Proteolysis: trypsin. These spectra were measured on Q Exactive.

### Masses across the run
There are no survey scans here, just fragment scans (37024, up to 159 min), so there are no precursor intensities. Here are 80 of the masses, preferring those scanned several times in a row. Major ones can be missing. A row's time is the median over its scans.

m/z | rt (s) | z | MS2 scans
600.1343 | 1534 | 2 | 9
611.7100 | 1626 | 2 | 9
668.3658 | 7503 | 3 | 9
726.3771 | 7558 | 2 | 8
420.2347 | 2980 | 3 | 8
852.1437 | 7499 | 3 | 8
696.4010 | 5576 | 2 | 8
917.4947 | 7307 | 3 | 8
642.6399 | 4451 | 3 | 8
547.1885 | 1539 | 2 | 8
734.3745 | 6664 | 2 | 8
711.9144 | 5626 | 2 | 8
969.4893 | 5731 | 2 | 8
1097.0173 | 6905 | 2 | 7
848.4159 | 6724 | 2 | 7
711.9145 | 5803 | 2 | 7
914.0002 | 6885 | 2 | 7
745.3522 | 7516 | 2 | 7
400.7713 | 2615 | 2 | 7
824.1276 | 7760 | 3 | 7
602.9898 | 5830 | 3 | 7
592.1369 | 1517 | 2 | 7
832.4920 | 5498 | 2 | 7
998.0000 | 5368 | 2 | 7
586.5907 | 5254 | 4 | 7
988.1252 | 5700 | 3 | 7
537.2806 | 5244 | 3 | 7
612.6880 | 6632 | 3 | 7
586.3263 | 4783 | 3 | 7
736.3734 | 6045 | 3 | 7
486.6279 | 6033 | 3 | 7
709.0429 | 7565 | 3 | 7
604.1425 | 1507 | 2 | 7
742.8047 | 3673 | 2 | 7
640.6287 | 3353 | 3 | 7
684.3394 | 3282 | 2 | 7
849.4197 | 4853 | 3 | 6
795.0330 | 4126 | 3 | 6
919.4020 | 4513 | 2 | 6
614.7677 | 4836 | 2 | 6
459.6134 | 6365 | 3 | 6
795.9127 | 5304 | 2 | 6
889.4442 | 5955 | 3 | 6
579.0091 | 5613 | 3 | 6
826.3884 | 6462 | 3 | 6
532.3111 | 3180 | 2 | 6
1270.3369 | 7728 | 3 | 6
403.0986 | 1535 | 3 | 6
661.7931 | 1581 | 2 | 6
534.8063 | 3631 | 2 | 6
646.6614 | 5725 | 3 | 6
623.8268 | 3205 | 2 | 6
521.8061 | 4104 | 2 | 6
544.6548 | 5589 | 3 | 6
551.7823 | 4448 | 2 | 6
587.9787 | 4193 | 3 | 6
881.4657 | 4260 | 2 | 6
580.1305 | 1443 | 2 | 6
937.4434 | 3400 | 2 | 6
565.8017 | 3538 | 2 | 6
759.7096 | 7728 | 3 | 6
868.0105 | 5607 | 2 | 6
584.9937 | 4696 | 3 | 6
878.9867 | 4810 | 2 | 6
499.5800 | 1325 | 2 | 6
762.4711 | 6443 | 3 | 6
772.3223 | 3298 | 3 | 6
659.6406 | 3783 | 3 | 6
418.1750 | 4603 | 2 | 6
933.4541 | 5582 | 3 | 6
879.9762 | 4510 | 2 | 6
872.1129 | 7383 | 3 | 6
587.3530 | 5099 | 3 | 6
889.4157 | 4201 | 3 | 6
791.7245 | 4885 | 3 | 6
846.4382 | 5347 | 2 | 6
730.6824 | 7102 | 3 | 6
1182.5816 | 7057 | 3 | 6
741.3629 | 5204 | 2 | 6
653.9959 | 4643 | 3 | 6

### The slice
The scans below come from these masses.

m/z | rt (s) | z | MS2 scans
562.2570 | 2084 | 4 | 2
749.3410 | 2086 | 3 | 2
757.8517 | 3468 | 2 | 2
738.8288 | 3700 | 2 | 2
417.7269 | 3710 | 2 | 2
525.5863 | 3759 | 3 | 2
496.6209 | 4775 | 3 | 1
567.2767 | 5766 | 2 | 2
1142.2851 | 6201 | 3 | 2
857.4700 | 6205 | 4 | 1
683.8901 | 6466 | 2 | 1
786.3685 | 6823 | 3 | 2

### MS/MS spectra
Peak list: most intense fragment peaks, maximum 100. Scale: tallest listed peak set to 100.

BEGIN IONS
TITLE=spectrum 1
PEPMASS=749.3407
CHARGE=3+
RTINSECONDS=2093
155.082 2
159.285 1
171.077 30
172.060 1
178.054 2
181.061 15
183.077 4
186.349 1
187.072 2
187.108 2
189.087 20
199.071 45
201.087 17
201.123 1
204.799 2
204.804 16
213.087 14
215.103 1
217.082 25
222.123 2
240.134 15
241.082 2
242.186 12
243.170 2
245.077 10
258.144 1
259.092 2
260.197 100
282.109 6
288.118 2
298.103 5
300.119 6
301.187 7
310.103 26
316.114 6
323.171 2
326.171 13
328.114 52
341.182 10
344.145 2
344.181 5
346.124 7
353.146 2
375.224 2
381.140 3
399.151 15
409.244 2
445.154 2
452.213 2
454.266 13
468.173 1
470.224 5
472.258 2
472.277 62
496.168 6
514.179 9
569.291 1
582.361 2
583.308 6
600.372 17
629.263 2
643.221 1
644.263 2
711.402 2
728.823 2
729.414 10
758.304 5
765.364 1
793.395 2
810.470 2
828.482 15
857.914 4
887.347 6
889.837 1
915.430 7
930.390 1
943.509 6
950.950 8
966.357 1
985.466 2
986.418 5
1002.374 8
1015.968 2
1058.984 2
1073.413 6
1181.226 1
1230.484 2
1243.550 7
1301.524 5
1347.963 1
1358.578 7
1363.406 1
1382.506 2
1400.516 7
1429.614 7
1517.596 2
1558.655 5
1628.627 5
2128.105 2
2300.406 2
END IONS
Candidates:
- ESEADEENRNEDVEKPDLK, 99%
Fragment annotation: y2 at 260.197; y4 at 472.277; b3-18 at 328.114; b2-18 at 199.071; b2 at 217.082; a2 at 189.087; y5 at 600.372; internal-EA at 201.087; b4-18 at 399.151; y7 at 828.482; internal-EK-18 at 240.134; internal-PD at 213.087; y4-18 at 454.266; internal-PDL at 326.171; y2-18 at 242.186; y6 at 729.414; internal-DE at 245.077; internal-KPD at 341.182; b5-18 at 514.179; y16(2+) at 950.950; b12-18 at 1400.516; b3 at 346.124; y15(2+) at 915.430; internal-EAD at 316.114; y8 at 943.509; internal-EAD-18 at 298.103; internal-EKPD at 470.224; b14-18 at 1628.627; internal-EA-18 at 183.077; y14(2+) at 857.914; y8(2+) at 472.258; y6-18 at 711.402; b13 at 1517.596; internal-DV-28 at 187.108; y3 at 375.224; internal-SEA at 288.118; y13(2+) at 793.395; internal-EE-18 at 241.082; internal-AD at 187.072; y7-18 at 810.470; internal-EE at 259.092; y2-17 at 243.170; y18(2+) at 1058.984; internal-EDV at 344.145; internal-EADE at 445.154; y5-18 at 582.361; b6-18 at 643.221; internal-DV at 215.103; internal-EK at 258.144

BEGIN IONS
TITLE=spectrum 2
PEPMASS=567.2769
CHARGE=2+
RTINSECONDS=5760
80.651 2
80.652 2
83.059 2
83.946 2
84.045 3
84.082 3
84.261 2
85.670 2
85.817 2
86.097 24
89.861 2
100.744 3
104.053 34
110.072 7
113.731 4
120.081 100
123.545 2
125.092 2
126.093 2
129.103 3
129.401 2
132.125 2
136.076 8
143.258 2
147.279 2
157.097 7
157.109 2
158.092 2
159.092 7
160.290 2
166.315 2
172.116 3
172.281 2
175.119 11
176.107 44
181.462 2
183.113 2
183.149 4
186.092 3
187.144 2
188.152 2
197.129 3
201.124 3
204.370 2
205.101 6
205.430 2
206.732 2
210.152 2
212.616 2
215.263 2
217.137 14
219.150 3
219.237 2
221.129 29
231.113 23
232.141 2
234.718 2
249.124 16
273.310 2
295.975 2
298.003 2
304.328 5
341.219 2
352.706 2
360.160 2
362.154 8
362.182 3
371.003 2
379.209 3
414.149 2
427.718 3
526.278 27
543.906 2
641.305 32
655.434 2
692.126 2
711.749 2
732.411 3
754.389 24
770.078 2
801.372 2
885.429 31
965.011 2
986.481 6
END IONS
Candidates:
- FTMIDFFGR, 99%
Fragment annotation: immonium F at 120.081; immonium M at 104.053; y5 at 641.305; y7 at 885.429; a2 at 221.129; y4 at 526.278; y6 at 754.389; immonium L/I at 86.097; b2-18 at 231.113; b2 at 249.124; y1 at 175.119; b3-18 at 362.154; y8 at 986.481; y3-17 at 362.182; y3 at 379.209; y1-17 at 158.092; internal-MID at 360.160; y2 at 232.141; y1-18 at 157.109

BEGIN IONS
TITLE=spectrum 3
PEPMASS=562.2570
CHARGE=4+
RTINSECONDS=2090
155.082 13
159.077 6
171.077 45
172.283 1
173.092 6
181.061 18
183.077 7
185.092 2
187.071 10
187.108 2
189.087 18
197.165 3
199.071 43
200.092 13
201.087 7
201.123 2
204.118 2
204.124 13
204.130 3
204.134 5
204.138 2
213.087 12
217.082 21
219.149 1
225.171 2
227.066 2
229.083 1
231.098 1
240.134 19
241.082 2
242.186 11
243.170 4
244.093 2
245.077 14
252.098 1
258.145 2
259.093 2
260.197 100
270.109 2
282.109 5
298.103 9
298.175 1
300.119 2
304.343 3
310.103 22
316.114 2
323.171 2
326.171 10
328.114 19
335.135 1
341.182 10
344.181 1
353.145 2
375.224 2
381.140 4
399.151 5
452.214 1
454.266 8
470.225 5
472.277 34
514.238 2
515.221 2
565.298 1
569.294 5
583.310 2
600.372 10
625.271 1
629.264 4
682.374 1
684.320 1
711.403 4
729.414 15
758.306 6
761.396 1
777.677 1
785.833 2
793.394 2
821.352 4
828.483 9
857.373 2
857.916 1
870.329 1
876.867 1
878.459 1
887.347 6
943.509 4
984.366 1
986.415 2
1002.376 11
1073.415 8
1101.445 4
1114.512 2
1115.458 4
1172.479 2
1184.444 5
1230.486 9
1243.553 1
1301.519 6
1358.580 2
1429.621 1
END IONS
The same neutral mass as scan 1, at another charge and at about the same time. Shared peaks include that scan's y3, y4, y5, y6, y7, y8, y13(2+) and y14(2+).
Candidates:
- ESEADEENRNEDVEKPDLK, 99%
Fragment annotation: y2 at 260.197; b2-18 at 199.071; y4 at 472.277; b2 at 217.082; internal-EK-18 at 240.134; b3-18 at 328.114; a2 at 189.087; y6 at 729.414; internal-DE at 245.077; internal-PD at 213.087; y2-18 at 242.186; internal-KPD at 341.182; internal-PDL at 326.171; y5 at 600.372; internal-AD at 187.071; y7 at 828.483; internal-EAD-18 at 298.103; y4-18 at 454.266; internal-EA-18 at 183.077; internal-EA at 201.087; internal-AD-28 at 159.077; internal-EA-28 at 173.092; b4-18 at 399.151; internal-EKPD at 470.225; y6-18 at 711.403; y8 at 943.509; y2-17 at 243.170; internal-EE at 259.093; internal-ENRN at 514.238; internal-EN at 244.093; internal-EK at 258.145; internal-EAD at 316.114; y3 at 375.224; y13(2+) at 793.394; internal-DE-18 at 227.066; internal-PD-28 at 185.092; internal-EE-18 at 241.082; internal-RNED at 515.221; y14(2+) at 857.916; internal-EE-28 at 231.098

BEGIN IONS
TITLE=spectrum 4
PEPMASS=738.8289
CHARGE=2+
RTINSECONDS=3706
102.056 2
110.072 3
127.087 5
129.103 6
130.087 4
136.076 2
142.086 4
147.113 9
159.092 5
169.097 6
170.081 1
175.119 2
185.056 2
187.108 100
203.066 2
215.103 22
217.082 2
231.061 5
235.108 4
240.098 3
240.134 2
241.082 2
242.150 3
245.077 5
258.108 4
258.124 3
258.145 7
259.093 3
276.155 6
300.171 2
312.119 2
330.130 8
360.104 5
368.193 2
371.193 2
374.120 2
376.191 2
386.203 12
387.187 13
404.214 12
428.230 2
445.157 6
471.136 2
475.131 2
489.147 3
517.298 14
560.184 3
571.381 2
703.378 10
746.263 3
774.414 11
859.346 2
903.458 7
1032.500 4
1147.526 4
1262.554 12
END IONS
Candidates:
- DVDDEEAWIQEK, 99%
Fragment annotation: a2 at 187.108; b2 at 215.103; y4 at 517.298; y3-17 at 387.187; y3-18 at 386.203; y10 at 1262.554; y3 at 404.214; y6 at 774.414; y5 at 703.378; y1 at 147.113; b3 at 330.130; y7 at 903.458; y2-18 at 258.145; y2 at 276.155; y1-18 at 129.103; b4 at 445.157; internal-DDE at 360.104; internal-DD at 231.061; immonium W at 159.092; internal-DE at 245.077; internal-QE at 258.108; y8 at 1032.500; y1-17 at 130.087; y9 at 1147.526; internal-AW at 258.124; internal-DDEE at 489.147; internal-QE-18 at 240.098; internal-IQ at 242.150; internal-EE at 259.093; internal-EE-18 at 241.082; internal-DEE at 374.120; immonium E at 102.056; internal-WIQ at 428.230; internal-IQE at 371.193; internal-DD-28 at 203.066; b3-18 at 312.119; internal-DE-28 at 217.082; internal-WI at 300.171

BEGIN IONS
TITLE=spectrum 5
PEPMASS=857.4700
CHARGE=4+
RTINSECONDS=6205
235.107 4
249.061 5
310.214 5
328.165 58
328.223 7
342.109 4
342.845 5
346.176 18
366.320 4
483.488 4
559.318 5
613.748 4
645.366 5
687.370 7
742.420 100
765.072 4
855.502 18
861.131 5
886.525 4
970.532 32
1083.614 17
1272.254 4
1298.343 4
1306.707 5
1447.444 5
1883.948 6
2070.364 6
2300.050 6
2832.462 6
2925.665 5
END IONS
Candidates:
- LITETLTDNLRLEGEGGAPFTIIDLPATNIAR at M+2, 60%
Fragment annotation: y7 at 742.420; internal-PFT-18 at 328.165; y9 at 970.532; internal-PFT at 346.176; y8 at 855.502; y10 at 1083.614; internal-PFTIID at 687.370; b3 at 328.223; y6 at 645.366; b3-18 at 310.214

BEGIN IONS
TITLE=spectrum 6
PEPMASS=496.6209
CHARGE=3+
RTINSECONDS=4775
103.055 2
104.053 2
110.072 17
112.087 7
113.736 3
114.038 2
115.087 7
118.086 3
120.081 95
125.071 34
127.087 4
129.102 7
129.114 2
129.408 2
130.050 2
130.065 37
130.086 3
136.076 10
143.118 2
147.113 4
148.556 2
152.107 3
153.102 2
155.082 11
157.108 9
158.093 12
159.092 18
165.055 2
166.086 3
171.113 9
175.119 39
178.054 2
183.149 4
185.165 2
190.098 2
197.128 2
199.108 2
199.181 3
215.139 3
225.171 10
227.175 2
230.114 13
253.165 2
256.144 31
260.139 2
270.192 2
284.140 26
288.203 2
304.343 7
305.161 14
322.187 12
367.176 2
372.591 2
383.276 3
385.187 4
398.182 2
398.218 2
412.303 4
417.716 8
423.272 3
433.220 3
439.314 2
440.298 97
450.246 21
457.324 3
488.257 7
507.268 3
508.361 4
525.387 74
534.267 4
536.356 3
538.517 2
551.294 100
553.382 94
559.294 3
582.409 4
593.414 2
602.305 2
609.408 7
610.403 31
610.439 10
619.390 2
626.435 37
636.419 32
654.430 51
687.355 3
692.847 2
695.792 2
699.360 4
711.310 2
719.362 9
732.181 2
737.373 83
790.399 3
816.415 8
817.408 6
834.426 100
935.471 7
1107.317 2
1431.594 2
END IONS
Candidates:
- RLLGITPWTQFR, 99%
Fragment annotation: y6 at 834.426; y4 at 551.294; b4 at 440.298; immonium F at 120.081; b5 at 553.382; y5 at 737.373; a5 at 525.387; b6 at 654.430; y1 at 175.119; a6 at 626.435; b6-18 at 636.419; internal-PW-28 at 256.144; internal-PW at 284.140; y3 at 450.246; immonium W at 159.092; y2-17 at 305.161; internal-TQ at 230.114; y2 at 322.187; y1-17 at 158.093; y1-18 at 157.108; y5-18 at 719.362; internal-LG at 171.113; y6-18 at 816.415; y6(2+) at 417.716; y7 at 935.471; immonium R-17 at 112.087; y4-17 at 534.267; b2-17(2+) at 127.087; a4 at 412.303; internal-TPW at 385.187; internal-IT at 215.139; b3 at 383.276; internal-LL-28 at 199.181; b4-17 at 423.272; y3-17 at 433.220; b5-17 at 536.356; internal-LL at 227.175; internal-TP at 199.108; internal-IT-18 at 197.128; internal-TPW-18 at 367.176; internal-LG-28 at 143.118; a1 at 129.114; b2 at 270.192; b2-17 at 253.165

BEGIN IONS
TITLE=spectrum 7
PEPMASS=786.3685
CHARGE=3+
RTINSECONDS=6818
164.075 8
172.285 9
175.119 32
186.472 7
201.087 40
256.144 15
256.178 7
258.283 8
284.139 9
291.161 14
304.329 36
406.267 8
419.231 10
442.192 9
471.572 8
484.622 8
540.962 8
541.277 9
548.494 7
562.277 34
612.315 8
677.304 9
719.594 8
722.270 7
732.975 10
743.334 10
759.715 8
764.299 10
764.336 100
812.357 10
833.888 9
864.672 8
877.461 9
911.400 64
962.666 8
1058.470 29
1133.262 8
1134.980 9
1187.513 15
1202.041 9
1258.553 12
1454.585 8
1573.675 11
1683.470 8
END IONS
Candidates:
- GLPWSATAESVAEFFSDC(cam)NIR, 99%
Fragment annotation: y6 at 764.336; y7 at 911.400; internal-AE at 201.087; y4 at 562.277; y1 at 175.119; y8 at 1058.470; y9 at 1187.513; internal-PW-28 at 256.144; y10 at 1258.553; y5 at 677.304; internal-PW at 284.139; b5 at 541.277; b6 at 612.315

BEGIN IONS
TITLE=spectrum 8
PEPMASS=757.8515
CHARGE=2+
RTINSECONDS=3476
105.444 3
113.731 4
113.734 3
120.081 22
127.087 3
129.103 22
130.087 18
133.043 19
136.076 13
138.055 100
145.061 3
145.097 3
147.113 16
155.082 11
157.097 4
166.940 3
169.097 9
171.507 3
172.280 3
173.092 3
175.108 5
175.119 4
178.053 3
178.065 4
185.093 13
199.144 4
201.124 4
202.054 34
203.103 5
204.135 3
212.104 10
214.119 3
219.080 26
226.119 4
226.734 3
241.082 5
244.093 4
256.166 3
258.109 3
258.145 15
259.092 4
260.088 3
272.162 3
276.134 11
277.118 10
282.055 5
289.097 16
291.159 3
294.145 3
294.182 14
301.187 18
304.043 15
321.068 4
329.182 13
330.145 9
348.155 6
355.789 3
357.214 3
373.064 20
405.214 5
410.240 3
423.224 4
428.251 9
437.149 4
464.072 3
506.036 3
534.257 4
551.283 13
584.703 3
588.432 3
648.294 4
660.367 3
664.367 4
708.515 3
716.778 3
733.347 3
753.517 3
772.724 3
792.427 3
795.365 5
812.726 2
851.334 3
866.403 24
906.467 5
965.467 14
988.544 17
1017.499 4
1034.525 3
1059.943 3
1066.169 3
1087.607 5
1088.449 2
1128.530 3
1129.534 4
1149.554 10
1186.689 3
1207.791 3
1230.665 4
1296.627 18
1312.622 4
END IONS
Candidates:
- AM(ox)FDQNQIQEFK, 99%
Fragment annotation: b2 at 219.080; y1-18 at 129.103; immonium F at 120.081; y1-17 at 130.087; y10 at 1296.627; y1 at 147.113; y2 at 294.182; y4 at 551.283; b2-64 at 155.082; y9 at 1149.554; y3-18 at 405.214; y7 at 906.467; y4-17 at 534.257; y5 at 664.367; y3 at 423.224; y8-17 at 1017.499; y6 at 792.427; y8 at 1034.525; b7 at 851.334

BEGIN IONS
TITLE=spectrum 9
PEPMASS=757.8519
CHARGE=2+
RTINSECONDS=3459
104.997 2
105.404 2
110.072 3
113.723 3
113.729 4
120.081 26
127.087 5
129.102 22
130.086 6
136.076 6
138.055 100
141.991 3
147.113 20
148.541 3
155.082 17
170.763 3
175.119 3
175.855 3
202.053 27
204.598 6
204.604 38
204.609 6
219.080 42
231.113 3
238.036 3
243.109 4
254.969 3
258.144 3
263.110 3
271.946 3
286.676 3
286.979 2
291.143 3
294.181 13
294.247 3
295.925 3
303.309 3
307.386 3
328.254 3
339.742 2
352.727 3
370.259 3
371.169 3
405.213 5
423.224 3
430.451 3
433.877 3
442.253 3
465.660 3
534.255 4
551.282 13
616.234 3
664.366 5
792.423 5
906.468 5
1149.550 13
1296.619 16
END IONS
Same precursor as scan 8 and at about the same time. Recurring here: scan 8's y2, y3, y4, y5, y6, y7, y9 and y10.
Candidates:
- AM(ox)FDQNQIQEFK, 99%
Fragment annotation: b2 at 219.080; immonium F at 120.081; y1-18 at 129.102; y1 at 147.113; b2-64 at 155.082; y10 at 1296.619; y9 at 1149.550; y2 at 294.181; y4 at 551.282; y1-17 at 130.086; y7 at 906.468; y5 at 664.366; y6 at 792.423; y3-18 at 405.213; y4-17 at 534.255; y3 at 423.224; internal-QNQ at 371.169

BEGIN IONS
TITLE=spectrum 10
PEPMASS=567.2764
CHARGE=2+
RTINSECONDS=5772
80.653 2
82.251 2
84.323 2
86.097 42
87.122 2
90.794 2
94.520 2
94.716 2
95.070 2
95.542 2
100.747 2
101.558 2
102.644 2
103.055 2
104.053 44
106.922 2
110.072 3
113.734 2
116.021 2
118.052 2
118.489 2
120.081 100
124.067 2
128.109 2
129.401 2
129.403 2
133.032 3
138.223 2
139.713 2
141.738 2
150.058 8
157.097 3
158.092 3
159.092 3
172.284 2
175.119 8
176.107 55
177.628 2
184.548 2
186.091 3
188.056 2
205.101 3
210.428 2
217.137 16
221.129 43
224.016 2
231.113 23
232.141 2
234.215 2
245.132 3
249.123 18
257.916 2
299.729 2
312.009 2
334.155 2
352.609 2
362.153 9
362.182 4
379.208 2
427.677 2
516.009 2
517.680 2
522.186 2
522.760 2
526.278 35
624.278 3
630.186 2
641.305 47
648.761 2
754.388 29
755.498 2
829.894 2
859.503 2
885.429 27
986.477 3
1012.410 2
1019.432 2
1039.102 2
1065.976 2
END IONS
Same precursor as scan 2 and at about the same time. Recurring here: that scan's y1, y2, y3, y4, y5, y6, y7 and y8.
Candidates:
- FTMIDFFGR, 99%
Fragment annotation: immonium F at 120.081; y5 at 641.305; immonium M at 104.053; a2 at 221.129; immonium L/I at 86.097; y4 at 526.278; y6 at 754.388; y7 at 885.429; b2-18 at 231.113; b2 at 249.123; internal-MI-28 at 217.137; b3-18 at 362.153; y1 at 175.119; y3-17 at 362.182; y8 at 986.477; internal-MI at 245.132; y1-17 at 158.092; y5-17 at 624.278; y2 at 232.141; y3 at 379.208

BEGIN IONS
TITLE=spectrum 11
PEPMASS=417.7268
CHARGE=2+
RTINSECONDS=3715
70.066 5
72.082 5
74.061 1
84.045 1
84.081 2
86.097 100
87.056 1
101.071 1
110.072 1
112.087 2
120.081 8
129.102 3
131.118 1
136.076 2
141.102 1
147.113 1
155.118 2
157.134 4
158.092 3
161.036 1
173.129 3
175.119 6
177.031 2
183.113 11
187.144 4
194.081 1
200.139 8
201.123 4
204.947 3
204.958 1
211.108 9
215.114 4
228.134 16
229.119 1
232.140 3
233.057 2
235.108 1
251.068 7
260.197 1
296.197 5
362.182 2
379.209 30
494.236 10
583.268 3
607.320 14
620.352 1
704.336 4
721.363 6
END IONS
Candidates:
- LNLDFGR, 99%
Fragment annotation: immonium L/I at 86.097; y3 at 379.209; b2 at 228.134; y5 at 607.320; y4 at 494.236; b2-17 at 211.108; immonium F at 120.081; a2 at 200.139; y6 at 721.363; y1 at 175.119; internal-LD-28 at 201.123; y6-17 at 704.336; y2-17 at 215.114; y2 at 232.140; y1-17 at 158.092; y3-17 at 362.182; immonium R-17 at 112.087; immonium N at 87.056; internal-LD at 229.119

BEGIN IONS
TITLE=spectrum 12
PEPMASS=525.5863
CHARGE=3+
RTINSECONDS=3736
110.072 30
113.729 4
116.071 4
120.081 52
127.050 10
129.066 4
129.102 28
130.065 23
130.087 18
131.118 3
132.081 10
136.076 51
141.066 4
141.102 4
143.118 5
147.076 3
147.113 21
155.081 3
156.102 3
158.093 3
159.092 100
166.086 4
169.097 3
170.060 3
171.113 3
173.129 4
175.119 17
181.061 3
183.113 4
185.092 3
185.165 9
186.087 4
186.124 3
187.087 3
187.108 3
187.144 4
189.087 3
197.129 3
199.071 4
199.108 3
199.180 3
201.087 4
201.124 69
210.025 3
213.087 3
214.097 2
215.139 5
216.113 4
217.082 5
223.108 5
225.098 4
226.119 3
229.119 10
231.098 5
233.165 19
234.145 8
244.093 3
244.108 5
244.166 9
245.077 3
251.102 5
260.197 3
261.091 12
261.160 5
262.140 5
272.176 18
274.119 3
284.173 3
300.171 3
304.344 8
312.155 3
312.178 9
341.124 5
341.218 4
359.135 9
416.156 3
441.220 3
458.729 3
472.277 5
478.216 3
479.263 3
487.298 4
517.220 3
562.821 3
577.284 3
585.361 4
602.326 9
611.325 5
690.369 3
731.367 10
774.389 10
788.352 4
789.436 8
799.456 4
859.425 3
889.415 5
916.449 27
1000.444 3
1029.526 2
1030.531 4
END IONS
Candidates:
- GDWWIGGAEDRPSK at M+1, 99%
Fragment annotation: immonium W at 159.092; y1-18 at 129.102; y9 at 916.449; y1 at 147.113; y1-17 at 130.087; y6 at 731.367; b3 at 359.135; y5 at 602.326; y2 at 234.145; b3-18 at 341.124; y4 at 487.298; internal-GGA at 186.087; y10 M+1 at 1030.531; y9(2+) at 458.729; y8 at 859.425; y10 at 1029.526

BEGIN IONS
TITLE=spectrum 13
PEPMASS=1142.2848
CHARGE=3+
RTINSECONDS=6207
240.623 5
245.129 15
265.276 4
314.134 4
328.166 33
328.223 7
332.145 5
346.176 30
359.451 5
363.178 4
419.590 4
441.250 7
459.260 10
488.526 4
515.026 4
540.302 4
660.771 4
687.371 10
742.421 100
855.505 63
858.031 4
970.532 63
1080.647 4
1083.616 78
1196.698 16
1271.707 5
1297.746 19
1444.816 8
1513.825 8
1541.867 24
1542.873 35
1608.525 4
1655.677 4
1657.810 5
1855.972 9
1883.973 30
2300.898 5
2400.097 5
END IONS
Candidates:
- LITETLTDNLRLEGEGGAPFTIIDLPATNIAR, 90%
Fragment annotation: y7 at 742.421; y10 at 1083.616; y8 at 855.505; y9 at 970.532; y14 M+1 at 1542.873; internal-PFT-18 at 328.166; internal-PFT at 346.176; b18 at 1883.973; y14 at 1541.867; y12 at 1297.746; y11 at 1196.698; internal-PF at 245.129; internal-PFTI at 459.260; internal-PFTIID at 687.371; a18 at 1855.972; y13 at 1444.816; b3 at 328.223; internal-TET at 332.145; b5-18 at 540.302; internal-TET-18 at 314.134

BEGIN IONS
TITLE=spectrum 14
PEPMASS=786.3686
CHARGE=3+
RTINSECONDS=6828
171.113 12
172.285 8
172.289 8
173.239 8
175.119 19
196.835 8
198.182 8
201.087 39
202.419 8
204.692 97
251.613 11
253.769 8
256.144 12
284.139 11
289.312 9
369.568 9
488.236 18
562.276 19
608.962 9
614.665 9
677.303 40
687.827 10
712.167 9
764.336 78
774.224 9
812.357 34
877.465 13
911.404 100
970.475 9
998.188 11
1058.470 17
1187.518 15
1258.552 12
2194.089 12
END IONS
Same precursor as scan 7 and at about the same time. The peaks in common include that scan's y1, y4, y5, y6, y7, y8, y9 and y10.
Candidates:
- GLPWSATAESVAEFFSDC(cam)NIR, 90%
Fragment annotation: y7 at 911.404; y6 at 764.336; y5 at 677.303; internal-AE at 201.087; y4 at 562.276; y1 at 175.119; y8 at 1058.470; y9 at 1187.518; b2 at 171.113; y10 at 1258.552; internal-PW-28 at 256.144; internal-PW at 284.139

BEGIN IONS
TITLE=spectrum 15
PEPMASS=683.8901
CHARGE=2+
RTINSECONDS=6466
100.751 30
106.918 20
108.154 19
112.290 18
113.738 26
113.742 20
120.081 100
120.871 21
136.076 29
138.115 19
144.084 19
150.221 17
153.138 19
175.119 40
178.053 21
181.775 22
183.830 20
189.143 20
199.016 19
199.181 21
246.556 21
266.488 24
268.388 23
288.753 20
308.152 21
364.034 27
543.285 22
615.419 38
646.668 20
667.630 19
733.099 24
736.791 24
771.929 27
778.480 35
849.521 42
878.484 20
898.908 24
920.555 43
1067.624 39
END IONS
Candidates:
- ADIFAAYITLLR, 98%
Fragment annotation: immonium F at 120.081; y8 at 920.555; y7 at 849.521; y1 at 175.119; y9 at 1067.624; y5 at 615.419; y6 at 778.480; immonium Y at 136.076

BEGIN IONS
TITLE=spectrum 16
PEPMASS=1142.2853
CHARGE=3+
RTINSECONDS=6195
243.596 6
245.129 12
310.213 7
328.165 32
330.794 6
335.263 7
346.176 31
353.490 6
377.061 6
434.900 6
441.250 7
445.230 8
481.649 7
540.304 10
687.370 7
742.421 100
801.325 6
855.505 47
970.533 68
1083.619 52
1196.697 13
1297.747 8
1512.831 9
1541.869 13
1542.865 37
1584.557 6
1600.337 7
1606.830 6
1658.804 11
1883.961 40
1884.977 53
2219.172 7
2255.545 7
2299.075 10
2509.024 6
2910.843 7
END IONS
The same precursor as scan 13 and at about the same time. Shared peaks include that scan's b18, y7, y8, y9, y10, y11, y12 and y14.
Candidates:
- LITETLTDNLRLEGEGGAPFTIIDLPATNIAR, 90%
Fragment annotation: y7 at 742.421; y9 at 970.533; b18 M+1 at 1884.977; y10 at 1083.619; y8 at 855.505; b18 at 1883.961; internal-PFT-18 at 328.165; internal-PFT at 346.176; y14 at 1541.869; y11 at 1196.697; internal-PF at 245.129; b5-18 at 540.304; b13 at 1512.831; y12 at 1297.747; internal-ITET at 445.230; b3-18 at 310.213; internal-PFTIID at 687.370

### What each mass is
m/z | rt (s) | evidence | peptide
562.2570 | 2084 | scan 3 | ESEADEENRNEDVEKPDLK
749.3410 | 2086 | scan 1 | ESEADEENRNEDVEKPDLK
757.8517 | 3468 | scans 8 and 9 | AM(ox)FDQNQIQEFK
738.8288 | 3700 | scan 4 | DVDDEEAWIQEK
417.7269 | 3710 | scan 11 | LNLDFGR
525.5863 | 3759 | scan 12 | GDWWIGGAEDRPSK at M+1
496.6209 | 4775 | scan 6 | RLLGITPWTQFR
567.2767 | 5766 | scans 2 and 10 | FTMIDFFGR
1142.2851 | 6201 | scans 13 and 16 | LITETLTDNLRLEGEGGAPFTIIDLPATNIAR
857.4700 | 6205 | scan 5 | LITETLTDNLRLEGEGGAPFTIIDLPATNIAR at M+2 (uncertain)
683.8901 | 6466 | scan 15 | ADIFAAYITLLR
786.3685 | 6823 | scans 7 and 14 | GLPWSATAESVAEFFSDC(cam)NIR